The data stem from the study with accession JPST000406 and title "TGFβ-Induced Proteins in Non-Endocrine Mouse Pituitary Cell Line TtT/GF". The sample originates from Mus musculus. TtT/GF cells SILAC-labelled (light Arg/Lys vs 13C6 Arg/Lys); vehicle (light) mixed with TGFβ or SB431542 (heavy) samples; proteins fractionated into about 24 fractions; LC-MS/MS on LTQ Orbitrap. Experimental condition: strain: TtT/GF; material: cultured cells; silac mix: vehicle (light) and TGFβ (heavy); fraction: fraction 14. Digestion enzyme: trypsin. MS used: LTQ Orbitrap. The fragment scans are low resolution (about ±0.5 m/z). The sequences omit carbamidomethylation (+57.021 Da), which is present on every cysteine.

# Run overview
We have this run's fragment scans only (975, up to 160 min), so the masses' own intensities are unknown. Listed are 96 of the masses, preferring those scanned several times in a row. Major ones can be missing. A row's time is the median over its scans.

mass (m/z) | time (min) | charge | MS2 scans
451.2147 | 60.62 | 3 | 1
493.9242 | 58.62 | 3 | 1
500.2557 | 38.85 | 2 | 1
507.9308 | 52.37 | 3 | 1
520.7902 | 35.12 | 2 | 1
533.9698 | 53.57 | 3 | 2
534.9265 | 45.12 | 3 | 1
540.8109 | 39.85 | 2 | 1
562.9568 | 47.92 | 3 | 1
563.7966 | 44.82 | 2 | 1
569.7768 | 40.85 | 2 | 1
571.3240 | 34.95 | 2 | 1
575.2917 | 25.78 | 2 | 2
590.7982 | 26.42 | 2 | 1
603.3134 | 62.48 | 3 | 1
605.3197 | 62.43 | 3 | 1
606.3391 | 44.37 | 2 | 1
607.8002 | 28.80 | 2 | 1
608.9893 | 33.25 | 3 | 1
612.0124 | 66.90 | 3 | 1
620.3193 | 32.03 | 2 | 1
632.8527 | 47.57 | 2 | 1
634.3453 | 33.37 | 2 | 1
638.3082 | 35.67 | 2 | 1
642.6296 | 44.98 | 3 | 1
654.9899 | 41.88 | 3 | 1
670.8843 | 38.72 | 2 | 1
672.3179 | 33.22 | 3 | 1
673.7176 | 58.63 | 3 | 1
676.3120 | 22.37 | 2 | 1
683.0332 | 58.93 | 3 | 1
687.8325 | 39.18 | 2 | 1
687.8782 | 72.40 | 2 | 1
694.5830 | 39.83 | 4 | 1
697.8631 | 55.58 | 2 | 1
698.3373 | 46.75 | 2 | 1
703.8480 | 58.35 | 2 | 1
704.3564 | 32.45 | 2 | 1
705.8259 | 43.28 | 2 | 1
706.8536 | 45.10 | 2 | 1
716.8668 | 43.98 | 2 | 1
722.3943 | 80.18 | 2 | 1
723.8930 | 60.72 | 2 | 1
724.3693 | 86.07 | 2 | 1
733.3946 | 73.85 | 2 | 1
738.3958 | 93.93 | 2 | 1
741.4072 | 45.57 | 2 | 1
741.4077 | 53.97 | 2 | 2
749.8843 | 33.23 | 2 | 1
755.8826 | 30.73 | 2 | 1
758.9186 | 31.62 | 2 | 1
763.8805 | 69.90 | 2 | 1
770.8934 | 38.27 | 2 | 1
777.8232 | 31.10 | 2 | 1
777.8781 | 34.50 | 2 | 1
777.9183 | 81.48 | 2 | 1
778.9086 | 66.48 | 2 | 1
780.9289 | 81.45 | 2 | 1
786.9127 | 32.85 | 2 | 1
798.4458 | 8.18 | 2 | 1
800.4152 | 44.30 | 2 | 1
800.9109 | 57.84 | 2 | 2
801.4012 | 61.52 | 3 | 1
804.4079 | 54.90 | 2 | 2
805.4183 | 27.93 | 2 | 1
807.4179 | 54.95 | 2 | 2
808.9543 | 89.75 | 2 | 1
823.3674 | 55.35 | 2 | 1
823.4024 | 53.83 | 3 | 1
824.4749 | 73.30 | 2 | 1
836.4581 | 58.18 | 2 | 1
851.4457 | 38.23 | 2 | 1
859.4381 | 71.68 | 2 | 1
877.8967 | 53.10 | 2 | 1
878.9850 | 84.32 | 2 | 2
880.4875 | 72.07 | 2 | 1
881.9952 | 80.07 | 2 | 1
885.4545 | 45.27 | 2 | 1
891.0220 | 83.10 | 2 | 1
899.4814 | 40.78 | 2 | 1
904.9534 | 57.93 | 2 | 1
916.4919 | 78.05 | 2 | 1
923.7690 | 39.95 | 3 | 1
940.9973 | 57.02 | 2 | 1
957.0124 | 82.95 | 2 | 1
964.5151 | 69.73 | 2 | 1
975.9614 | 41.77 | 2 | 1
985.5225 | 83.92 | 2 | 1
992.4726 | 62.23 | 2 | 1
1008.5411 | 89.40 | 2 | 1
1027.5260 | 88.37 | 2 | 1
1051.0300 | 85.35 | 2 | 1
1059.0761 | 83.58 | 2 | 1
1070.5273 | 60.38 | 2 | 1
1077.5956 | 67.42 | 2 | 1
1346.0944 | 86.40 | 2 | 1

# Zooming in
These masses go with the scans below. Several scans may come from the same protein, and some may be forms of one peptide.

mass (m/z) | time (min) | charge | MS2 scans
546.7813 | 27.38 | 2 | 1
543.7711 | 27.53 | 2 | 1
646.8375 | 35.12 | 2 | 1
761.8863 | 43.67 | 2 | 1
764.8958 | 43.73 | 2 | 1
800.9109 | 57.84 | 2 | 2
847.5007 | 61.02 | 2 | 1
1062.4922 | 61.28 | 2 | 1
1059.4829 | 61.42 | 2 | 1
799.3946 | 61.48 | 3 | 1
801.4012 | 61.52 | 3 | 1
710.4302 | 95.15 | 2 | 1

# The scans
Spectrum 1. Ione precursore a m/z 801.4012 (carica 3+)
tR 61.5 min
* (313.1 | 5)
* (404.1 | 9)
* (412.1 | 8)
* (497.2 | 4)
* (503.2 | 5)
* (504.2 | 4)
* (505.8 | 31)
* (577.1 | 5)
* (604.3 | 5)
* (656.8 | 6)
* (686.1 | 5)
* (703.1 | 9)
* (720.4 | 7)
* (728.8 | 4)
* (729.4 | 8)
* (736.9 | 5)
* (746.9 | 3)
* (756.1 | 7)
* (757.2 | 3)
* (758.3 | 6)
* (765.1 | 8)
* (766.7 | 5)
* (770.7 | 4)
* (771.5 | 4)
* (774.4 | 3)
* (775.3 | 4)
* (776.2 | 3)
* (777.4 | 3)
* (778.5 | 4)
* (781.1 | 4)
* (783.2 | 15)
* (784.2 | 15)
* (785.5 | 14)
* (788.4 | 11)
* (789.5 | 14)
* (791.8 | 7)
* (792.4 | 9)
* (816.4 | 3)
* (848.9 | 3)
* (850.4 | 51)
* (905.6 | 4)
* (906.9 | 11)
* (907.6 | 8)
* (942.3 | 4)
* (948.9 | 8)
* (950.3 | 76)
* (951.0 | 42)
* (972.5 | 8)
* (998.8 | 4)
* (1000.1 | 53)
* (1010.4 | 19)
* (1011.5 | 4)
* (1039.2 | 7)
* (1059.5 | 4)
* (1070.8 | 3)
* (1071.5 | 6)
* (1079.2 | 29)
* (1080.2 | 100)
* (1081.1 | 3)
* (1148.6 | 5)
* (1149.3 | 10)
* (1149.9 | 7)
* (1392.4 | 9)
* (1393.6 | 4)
Candidate peptides: {"NECVSLINCSSQPPLVSHGIGK(+6.02)": "99%"}
Protein: Double-stranded RNA-binding protein Staufen homolog 1 (Stau1, Q9Z108)
Ions assigned:
  1080.2 y20(2+)
  950.3 y18(2+)
  1000.1 y19(2+)
  850.4 y16(2+) or b15(2+)
  505.8 y10(2+)
  1010.4 y10
  906.9 y17(2+)
  788.4 a7
  1149.3 a10
  404.1 b3
  1392.4 b12
  703.1 b6 or y7
  656.8 y13(2+)
  503.2 b4
  1011.5 y10 iso1
  1393.6 b12 iso1

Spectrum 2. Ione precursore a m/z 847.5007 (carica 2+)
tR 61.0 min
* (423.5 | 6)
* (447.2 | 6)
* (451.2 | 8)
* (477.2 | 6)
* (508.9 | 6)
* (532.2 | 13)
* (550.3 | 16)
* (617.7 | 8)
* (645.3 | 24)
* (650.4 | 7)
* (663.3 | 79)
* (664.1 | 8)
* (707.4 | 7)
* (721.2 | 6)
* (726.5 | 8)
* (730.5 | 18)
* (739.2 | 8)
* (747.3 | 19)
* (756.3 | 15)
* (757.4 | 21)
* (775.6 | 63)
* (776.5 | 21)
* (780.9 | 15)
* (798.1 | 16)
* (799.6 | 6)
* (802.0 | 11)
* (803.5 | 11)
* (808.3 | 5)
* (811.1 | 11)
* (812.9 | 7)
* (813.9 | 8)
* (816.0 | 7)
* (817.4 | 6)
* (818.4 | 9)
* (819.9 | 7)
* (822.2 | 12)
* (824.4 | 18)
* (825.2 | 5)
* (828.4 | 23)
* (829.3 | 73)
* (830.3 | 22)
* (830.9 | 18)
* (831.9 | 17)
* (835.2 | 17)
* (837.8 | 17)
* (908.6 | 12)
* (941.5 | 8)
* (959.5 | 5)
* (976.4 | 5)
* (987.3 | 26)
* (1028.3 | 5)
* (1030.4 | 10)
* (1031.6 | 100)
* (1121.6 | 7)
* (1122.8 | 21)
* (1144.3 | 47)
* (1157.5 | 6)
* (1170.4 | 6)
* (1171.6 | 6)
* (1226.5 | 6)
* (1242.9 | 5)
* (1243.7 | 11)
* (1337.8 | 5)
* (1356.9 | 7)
Candidate peptides: {"ISHLVLPVQPENTLK(+6.02)": "99%"}
Protein: Torsin-1A-interacting protein 1 (Tor1aip1, Q921T2)
Ions assigned:
  1031.6 y9
  663.3 b6
  1144.3 y10
  987.3 b9
  645.3 b6-H2O
  747.3 y13(2+)
  835.2 y7
  550.3 b5
  532.2 b5-H2O
  1243.7 y11
  664.1 b6 iso1
  451.2 b4
  707.4 y6
  1226.5 y11-NH3

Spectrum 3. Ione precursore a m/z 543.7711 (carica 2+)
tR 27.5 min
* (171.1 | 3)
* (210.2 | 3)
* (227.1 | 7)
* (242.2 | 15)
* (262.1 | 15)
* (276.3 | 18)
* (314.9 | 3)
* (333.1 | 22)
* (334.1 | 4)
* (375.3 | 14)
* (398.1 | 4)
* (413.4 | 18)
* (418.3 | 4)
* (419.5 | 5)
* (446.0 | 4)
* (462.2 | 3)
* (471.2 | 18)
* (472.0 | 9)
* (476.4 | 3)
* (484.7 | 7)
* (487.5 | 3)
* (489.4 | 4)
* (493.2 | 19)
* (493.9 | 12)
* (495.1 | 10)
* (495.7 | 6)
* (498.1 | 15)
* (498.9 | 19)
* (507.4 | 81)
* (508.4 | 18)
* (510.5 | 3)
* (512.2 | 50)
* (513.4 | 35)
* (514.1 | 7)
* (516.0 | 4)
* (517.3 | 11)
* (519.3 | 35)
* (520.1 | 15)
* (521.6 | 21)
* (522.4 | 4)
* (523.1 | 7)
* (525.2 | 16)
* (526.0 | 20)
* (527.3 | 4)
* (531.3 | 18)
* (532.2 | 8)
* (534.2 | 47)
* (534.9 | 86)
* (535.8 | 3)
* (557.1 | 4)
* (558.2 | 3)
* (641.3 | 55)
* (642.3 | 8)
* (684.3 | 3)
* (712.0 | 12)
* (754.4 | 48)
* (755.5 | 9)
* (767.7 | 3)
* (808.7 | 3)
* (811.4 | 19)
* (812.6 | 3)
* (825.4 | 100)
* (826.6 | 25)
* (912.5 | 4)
Candidate peptides: {"TCALEHVTR": "99%"}
Protein: Pleckstrin homology domain-containing family O member 2 (Plekho2, Q8K124)
Ions assigned:
  825.4 y7
  534.9 prec-H2O(2+)
  641.3 y5
  512.2 y4
  754.4 y6
  826.6 y7 iso1
  333.1 b3
  493.2 y8(2+)
  811.4 b7
  413.4 y7(2+)
  276.3 y2
  262.1 b2
  375.3 y3
  755.5 y6 iso1
  642.3 y5 iso1
  912.5 b8
  557.1 b5-H2O
  446.0 b4
  812.6 b7 iso1
  684.3 a6

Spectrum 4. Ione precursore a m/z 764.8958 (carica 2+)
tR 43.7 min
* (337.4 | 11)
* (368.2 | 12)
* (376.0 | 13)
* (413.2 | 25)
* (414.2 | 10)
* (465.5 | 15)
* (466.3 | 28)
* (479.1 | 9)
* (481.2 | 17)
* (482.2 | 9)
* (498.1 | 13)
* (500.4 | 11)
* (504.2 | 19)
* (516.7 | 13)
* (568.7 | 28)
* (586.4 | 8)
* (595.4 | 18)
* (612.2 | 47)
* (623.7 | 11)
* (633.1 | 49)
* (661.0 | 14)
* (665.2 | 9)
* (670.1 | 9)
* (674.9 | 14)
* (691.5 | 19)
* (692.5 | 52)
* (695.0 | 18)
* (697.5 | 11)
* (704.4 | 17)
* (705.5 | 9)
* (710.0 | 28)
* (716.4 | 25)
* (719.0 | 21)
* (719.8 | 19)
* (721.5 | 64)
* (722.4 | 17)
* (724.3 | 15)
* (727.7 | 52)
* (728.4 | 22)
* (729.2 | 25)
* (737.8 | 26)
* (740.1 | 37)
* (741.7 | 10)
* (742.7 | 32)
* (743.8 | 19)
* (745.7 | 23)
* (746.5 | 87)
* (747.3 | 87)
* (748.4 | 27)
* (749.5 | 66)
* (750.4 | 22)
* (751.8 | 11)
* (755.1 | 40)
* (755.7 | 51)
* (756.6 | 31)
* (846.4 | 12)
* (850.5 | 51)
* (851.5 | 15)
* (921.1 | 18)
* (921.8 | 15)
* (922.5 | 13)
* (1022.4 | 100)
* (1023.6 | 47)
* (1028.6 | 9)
Candidate peptides: {"YTEITATHFQGVR(+6.02)": "99%"}
Protein: Glycogen debranching enzyme (Agl, F8VPN4)
Ions assigned:
  1022.4 y9
  749.5 y6
  755.7 prec-H2O(2+)
  850.5 y7
  633.1 y11(2+)
  612.2 y5
  1023.6 y9 iso1
  750.4 y6 iso1
  851.5 y7 iso1
  376.0 b3-H2O
  337.4 y3

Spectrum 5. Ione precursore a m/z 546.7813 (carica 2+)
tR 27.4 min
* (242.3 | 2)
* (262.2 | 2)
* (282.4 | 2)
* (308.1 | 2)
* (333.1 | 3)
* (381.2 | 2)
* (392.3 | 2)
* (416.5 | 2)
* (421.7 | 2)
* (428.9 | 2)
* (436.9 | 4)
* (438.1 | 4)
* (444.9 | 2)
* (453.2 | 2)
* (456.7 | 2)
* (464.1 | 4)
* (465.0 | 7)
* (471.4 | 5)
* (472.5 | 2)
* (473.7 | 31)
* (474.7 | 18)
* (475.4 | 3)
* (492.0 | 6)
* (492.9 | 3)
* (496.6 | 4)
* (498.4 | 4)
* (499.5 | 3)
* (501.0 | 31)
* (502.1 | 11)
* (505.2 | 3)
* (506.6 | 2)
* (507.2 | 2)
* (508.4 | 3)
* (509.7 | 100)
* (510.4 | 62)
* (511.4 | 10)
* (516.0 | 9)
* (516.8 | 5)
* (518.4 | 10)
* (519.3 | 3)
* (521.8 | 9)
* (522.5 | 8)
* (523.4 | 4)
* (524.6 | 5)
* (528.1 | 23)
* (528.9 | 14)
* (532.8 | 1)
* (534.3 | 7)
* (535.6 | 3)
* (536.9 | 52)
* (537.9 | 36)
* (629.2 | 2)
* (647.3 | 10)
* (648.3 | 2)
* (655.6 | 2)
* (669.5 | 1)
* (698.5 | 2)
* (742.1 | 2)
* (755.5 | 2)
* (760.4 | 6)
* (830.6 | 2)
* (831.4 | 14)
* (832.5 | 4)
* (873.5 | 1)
Compared with scan 3, this peptide measures about 6.02 Da heavier. Recurring here: scan 3's b2 and b3. Moved by the same mass: that scan's y3 to 381.2, y4 to 518.4, y5 to 647.3, y6 to 760.4, y7 to 831.4.
Candidate peptides: {"TCALEHVTR(+6.02)": "95%"}
Protein: Pleckstrin homology domain-containing family O member 2 (Plekho2, Q8K124)
Ions assigned:
  831.4 y7
  518.4 y4
  647.3 y5
  760.4 y6
  832.5 y7 iso1
  333.1 b3
  519.3 y4 iso1
  381.2 y3
  262.2 b2
  648.3 y5 iso1

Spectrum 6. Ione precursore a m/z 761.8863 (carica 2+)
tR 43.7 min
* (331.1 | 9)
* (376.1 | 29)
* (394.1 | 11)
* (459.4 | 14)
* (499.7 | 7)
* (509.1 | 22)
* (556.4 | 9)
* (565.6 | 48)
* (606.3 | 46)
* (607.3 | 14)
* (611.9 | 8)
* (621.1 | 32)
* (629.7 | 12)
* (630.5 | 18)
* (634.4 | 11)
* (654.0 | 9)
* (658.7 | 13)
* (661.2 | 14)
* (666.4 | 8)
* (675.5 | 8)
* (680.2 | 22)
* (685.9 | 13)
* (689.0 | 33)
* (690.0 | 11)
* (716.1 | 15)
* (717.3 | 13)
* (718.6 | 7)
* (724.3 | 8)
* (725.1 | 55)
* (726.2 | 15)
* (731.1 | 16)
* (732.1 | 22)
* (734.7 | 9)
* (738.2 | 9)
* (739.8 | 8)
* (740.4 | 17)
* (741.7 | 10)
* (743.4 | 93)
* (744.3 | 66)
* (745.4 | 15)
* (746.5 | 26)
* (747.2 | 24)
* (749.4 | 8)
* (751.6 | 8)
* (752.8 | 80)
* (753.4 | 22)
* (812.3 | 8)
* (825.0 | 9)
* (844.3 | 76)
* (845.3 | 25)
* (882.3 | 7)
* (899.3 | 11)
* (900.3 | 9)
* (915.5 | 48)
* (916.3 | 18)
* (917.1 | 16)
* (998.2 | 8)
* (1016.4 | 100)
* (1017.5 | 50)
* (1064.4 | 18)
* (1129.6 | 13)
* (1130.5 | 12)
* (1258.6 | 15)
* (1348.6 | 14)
Against scan 4, this peptide measures about 6.02 Da lighter. Moved by the same mass: scan 4's y3 to 331.1, y5 to 606.3, y6 to 743.4, y7 to 844.3, y9 to 1016.4.
Candidate peptides: {"YTEITATHFQGVR": "99%"}
Protein: Glycogen debranching enzyme (Agl, F8VPN4)
Ions assigned:
  1016.4 y9
  743.4 y6
  752.8 prec-H2O(2+)
  844.3 y7
  1017.5 y9 iso1
  915.5 y8
  565.6 y10(2+)
  606.3 y5
  376.1 b3-H2O
  845.3 y7 iso1
  680.2 y12(2+)
  1064.4 b9
  916.3 y8 iso1
  1258.6 y11
  661.2 b6-H2O
  1348.6 b12
  459.4 y4 or b8(2+)
  607.3 y5 iso1
  1129.6 y10
  629.7 y11(2+)
  1130.5 y10 iso1
  899.3 b8-H2O
  394.1 b3
  331.1 y3
  499.7 y9-H2O(2+)

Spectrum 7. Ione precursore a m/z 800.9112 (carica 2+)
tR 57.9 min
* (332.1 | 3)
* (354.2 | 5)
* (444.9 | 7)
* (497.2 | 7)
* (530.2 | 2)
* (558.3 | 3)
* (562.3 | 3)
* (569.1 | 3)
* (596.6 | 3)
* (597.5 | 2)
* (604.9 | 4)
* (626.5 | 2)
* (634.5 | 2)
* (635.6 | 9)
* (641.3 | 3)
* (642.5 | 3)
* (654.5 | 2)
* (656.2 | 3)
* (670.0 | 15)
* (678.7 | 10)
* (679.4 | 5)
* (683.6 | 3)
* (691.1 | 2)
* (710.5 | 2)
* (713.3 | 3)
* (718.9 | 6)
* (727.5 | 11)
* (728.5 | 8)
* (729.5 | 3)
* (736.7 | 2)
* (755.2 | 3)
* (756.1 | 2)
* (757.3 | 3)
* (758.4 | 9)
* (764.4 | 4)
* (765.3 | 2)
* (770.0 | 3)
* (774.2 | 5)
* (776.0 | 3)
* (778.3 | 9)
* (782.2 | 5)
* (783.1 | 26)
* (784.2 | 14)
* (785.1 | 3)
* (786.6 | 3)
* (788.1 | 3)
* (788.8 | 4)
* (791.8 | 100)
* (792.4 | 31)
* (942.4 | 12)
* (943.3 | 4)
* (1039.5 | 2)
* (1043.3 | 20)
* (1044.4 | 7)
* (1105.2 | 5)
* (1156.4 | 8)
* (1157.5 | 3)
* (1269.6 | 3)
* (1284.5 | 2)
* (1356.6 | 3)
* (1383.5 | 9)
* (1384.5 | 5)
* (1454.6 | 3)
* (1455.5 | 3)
Candidate peptides: {"FPSLLTHNENMVAK": "99%"}
Protein: Large ribosomal subunit protein uL1 (Rpl10a, P53026)
Ions assigned:
  791.8 prec-H2O(2+)
  1043.3 y9
  670.0 y12-H2O(2+)
  942.4 y8
  727.5 y13(2+)
  678.7 y12(2+)
  635.6 y11(2+)
  778.3 b7-H2O
  1383.5 b12
  1156.4 y10
  1044.4 y9 iso1
  444.9 b4
  1384.5 b12 iso1
  943.3 y8 iso1
  1454.6 b13
  562.3 y5
  332.1 b3
  1269.6 y11
  641.3 b6-H2O
  1157.5 y10 iso1
  1356.6 y12
  558.3 b5
  1455.5 b13 iso1
  691.1 y6
  1284.5 b11
  1039.5 b9
  530.2 a5

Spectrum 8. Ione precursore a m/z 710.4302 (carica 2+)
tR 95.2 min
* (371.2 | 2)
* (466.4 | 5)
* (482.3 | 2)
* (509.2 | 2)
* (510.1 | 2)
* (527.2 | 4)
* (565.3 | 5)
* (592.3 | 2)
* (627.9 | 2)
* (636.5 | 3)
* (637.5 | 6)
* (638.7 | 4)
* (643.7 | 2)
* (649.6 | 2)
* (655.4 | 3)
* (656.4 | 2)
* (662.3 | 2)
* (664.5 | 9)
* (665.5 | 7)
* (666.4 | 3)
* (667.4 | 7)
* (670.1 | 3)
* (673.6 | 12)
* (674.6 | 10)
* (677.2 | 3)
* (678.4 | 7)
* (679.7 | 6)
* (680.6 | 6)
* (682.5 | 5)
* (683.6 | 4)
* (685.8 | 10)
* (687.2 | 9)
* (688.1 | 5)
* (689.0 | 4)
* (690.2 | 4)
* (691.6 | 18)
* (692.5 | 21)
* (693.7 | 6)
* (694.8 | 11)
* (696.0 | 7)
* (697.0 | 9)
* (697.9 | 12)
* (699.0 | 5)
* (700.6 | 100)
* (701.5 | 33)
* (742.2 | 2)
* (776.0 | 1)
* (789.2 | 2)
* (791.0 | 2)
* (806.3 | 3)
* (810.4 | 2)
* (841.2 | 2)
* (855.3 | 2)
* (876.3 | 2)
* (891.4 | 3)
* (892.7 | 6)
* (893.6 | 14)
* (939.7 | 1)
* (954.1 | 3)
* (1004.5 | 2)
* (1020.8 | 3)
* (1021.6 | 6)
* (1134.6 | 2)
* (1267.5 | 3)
Candidate peptides: {"IGDLQSQIVSLLK(+6.02)": "99%"}
Protein: Collagen alpha-3(VI) chain (Col6a3, E9PWQ3)
Ions assigned:
  893.6 y8
  678.4 y6
  1021.6 y9
  565.3 y5
  466.4 y4
  527.2 b5
  1267.5 b12
  855.3 b8
  1134.6 y10
  742.2 b7
  509.2 b5-H2O

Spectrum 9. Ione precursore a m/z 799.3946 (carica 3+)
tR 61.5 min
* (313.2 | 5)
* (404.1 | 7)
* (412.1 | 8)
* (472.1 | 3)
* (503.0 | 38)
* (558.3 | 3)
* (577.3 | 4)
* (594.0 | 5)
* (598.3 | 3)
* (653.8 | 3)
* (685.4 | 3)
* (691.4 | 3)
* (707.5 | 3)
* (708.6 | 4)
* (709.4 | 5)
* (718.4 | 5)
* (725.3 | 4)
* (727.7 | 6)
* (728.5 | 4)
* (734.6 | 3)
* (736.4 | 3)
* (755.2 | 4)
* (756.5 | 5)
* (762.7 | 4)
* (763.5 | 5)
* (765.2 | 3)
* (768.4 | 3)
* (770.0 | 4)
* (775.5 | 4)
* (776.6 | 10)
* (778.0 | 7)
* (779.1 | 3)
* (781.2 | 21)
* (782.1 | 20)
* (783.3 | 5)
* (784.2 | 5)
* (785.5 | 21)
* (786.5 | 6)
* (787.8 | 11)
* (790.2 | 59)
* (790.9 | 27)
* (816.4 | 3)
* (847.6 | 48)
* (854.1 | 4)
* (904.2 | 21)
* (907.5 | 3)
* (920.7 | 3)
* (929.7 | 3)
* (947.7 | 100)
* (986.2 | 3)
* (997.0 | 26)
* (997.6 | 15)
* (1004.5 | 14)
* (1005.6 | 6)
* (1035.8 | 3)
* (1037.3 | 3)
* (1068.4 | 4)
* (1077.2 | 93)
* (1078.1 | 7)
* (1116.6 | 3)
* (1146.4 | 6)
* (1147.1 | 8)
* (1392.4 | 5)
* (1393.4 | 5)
Relative to scan 1, this peptide measures about 6.02 Da lighter. Recurring here: that scan's b3 and b12. Moved by the same mass, divided by the ion's charge: scan 1's y10 to 1004.5, y13(2+) to 653.8, y17(2+) to 904.2, y18(2+) to 947.7, y19(2+) to 997.0.
Candidate peptides: {"NECVSLINCSSQPPLVSHGIGK": "90%"}
Protein: Double-stranded RNA-binding protein Staufen homolog 1 (Stau1, Q9Z108)
Ions assigned:
  947.7 y18(2+)
  1077.2 y20(2+)
  847.6 y16(2+)
  503.0 b4 or y10(2+)
  790.9 y15(2+)
  997.0 y19(2+)
  904.2 y17(2+)
  1004.5 y10
  404.1 b3
  1005.6 y10 iso1
  1392.4 b12
  1393.4 b12 iso1
  816.4 b7
  598.3 y6
  907.5 y9
  653.8 y13(2+)

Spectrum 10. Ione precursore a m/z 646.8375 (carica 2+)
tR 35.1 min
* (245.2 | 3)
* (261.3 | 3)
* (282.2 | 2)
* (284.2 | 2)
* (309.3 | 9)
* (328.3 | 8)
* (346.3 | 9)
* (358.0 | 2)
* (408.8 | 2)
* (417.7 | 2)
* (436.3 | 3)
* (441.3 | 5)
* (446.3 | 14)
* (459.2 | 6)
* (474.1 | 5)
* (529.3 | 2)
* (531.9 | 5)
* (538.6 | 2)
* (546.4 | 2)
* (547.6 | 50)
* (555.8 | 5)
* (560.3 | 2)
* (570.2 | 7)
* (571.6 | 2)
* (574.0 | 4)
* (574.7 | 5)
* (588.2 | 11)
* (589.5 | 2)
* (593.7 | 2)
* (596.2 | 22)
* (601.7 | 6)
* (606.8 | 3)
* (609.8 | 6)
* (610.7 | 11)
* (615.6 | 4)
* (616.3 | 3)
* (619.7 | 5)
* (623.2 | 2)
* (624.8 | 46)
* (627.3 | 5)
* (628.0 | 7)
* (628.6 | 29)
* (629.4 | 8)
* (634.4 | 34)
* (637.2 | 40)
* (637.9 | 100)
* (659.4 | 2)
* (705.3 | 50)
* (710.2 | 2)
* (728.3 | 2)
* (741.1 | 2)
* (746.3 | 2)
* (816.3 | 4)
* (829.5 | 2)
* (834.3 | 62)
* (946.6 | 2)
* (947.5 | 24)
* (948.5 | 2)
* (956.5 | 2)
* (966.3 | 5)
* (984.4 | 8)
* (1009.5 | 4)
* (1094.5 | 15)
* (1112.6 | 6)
Candidate peptides: {"TPFLEASTHQR(+6.02)": "99%"}
Protein: Plasminogen activator inhibitor 1 (Serpine1, P22777)
Ions assigned:
  637.9 prec-H2O(2+)
  834.3 y7
  705.3 y6
  547.6 y9(2+) or y4
  634.4 y5
  947.5 y8
  596.2 y10(2+)
  1094.5 y9
  446.3 y3
  588.2 b5
  309.3 y2
  346.3 b3
  984.4 b9
  328.3 b3-H2O
  570.2 b5-H2O
  1112.6 b10
  459.2 b4
  441.3 b4-H2O
  966.3 b9-H2O
  816.3 y7-H2O
  616.3 y5-H2O
  529.3 y4-H2O
  948.5 y8 iso1
  659.4 b6

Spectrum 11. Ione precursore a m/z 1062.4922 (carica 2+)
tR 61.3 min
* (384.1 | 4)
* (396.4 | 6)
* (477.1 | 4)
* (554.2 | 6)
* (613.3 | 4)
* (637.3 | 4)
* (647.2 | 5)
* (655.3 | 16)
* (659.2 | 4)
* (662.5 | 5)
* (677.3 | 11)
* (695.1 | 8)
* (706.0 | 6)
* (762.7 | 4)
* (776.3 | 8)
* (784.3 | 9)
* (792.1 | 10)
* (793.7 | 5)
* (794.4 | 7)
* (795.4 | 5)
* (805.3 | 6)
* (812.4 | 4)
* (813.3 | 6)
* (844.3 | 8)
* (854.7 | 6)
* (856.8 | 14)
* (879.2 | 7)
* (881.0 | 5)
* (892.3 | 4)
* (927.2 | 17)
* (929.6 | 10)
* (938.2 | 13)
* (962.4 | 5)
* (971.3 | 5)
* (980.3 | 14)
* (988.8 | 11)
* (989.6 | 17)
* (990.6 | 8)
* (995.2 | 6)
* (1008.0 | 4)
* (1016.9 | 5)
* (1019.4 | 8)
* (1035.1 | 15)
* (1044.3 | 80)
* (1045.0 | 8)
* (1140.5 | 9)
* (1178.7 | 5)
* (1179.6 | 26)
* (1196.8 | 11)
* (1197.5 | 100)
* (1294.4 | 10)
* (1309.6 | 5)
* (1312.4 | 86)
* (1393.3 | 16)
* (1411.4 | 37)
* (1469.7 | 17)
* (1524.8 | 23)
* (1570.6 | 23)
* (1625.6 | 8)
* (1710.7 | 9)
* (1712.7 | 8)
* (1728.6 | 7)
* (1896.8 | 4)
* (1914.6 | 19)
Candidate peptides: {"FTYSTLVDGCTSHTGTWGK(+6.02)": "99%"}
Protein: Collagen alpha-1(I) chain (Col1a1, P11087)
Ions assigned:
  1197.5 y11
  1312.4 y12
  1411.4 y13
  1524.8 y14
  1570.6 b14
  1914.6 b17
  1469.7 b13
  927.2 b8
  655.3 y6
  980.3 y9
  856.8 y16(2+)
  938.2 y17(2+)
  988.8 y18(2+)
  1294.4 y12-H2O
  792.1 y7
  784.3 a7
  1710.7 b16-H2O
  1140.5 y10
  695.1 b6-H2O
  1625.6 y15
  1712.7 y16
  794.4 b7-H2O
  1728.6 b16
  879.2 y8
  813.3 y15(2+)
  554.2 y5
  962.4 y9-H2O
  795.4 b7-H2O iso1
  762.7 y14(2+)
  384.1 a3
  812.4 b7
  1896.8 b17-H2O
  637.3 y6-H2O

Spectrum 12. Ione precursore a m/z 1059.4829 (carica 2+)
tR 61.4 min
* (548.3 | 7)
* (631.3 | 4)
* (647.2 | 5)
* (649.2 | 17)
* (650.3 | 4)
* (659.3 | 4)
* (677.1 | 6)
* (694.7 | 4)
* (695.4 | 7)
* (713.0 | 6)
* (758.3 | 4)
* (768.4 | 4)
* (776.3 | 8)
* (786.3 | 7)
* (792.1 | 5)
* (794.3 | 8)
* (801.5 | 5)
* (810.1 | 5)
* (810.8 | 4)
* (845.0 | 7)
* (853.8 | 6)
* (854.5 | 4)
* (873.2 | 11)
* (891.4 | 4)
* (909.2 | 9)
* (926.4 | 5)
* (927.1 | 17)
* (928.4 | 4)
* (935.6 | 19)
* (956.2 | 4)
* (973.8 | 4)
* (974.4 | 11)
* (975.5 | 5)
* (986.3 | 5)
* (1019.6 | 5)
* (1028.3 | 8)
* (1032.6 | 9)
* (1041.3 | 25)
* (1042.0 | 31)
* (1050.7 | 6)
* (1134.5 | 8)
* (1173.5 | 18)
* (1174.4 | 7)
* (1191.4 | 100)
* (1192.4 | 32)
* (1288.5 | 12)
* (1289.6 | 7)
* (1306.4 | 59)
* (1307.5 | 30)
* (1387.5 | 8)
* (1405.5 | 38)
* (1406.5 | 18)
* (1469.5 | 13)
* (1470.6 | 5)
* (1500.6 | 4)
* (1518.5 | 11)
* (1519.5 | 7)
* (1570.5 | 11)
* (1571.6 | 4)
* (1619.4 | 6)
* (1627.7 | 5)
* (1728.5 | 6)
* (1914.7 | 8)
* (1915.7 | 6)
Compared with scan 11, this peptide measures about 6.02 Da lighter. The peaks in common include scan 11's b8, b13, b14, b16 and b17. Shifted by that mass: scan 11's y5 to 548.3, y6 to 649.2, y7 to 786.3, y8 to 873.2, y9 to 974.4.
Candidate peptides: {"FTYSTLVDGCTSHTGTWGK": "99%"}
Protein: Collagen alpha-1(I) chain (Col1a1, P11087)
Ions assigned:
  1191.4 y11
  1306.4 y12
  1405.5 y13
  1192.4 y11 iso1
  1307.5 y12 iso1
  935.6 y17(2+)
  1406.5 y13 iso1
  1173.5 y11-H2O
  649.2 y6
  927.1 b8
  1469.5 b13
  1288.5 y12-H2O
  1570.5 b14
  1518.5 y14
  873.2 y8
  974.4 y9
  909.2 b8-H2O
  1387.5 y13-H2O
  1914.7 b17
  1134.5 y10
  794.3 b7-H2O
  786.3 y7
  1519.5 y14 iso1
  695.4 b6-H2O
  548.3 y5
  1289.6 y12-H2O iso1
  853.8 y16(2+)
  1728.5 b16
  1915.7 b17 iso1
  975.5 y9 iso1
  1470.6 b13 iso1
  1627.7 b15
  1500.6 y14-H2O
  631.3 y6-H2O
  768.4 y7-H2O
  1571.6 b14 iso1
  650.3 y6 iso1

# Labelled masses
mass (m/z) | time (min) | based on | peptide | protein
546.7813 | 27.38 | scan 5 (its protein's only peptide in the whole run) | TCALEHVTR(+6.02) | Plekho2 (rests on one peptide)
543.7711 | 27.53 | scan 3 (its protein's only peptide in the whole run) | TCALEHVTR | Plekho2 (rests on one peptide)
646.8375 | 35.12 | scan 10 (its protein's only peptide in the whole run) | TPFLEASTHQR(+6.02) | Serpine1 (rests on one peptide)
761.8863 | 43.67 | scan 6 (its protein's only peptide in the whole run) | YTEITATHFQGVR | Agl (rests on one peptide)
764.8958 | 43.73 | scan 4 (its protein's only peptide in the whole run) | YTEITATHFQGVR(+6.02) | Agl (rests on one peptide)
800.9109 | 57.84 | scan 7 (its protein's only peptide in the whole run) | FPSLLTHNENMVAK | Rpl10a (rests on one peptide)
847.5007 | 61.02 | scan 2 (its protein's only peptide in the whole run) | ISHLVLPVQPENTLK(+6.02) | Tor1aip1 (rests on one peptide)
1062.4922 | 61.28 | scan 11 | FTYSTLVDGCTSHTGTWGK(+6.02) | Col1a1
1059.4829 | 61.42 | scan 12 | FTYSTLVDGCTSHTGTWGK | Col1a1
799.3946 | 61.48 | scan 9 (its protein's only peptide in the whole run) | NECVSLINCSSQPPLVSHGIGK | Stau1 (rests on one peptide)
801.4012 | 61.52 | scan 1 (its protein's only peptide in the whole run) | NECVSLINCSSQPPLVSHGIGK(+6.02) | Stau1 (rests on one peptide)
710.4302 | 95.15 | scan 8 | IGDLQSQIVSLLK(+6.02) | Col6a3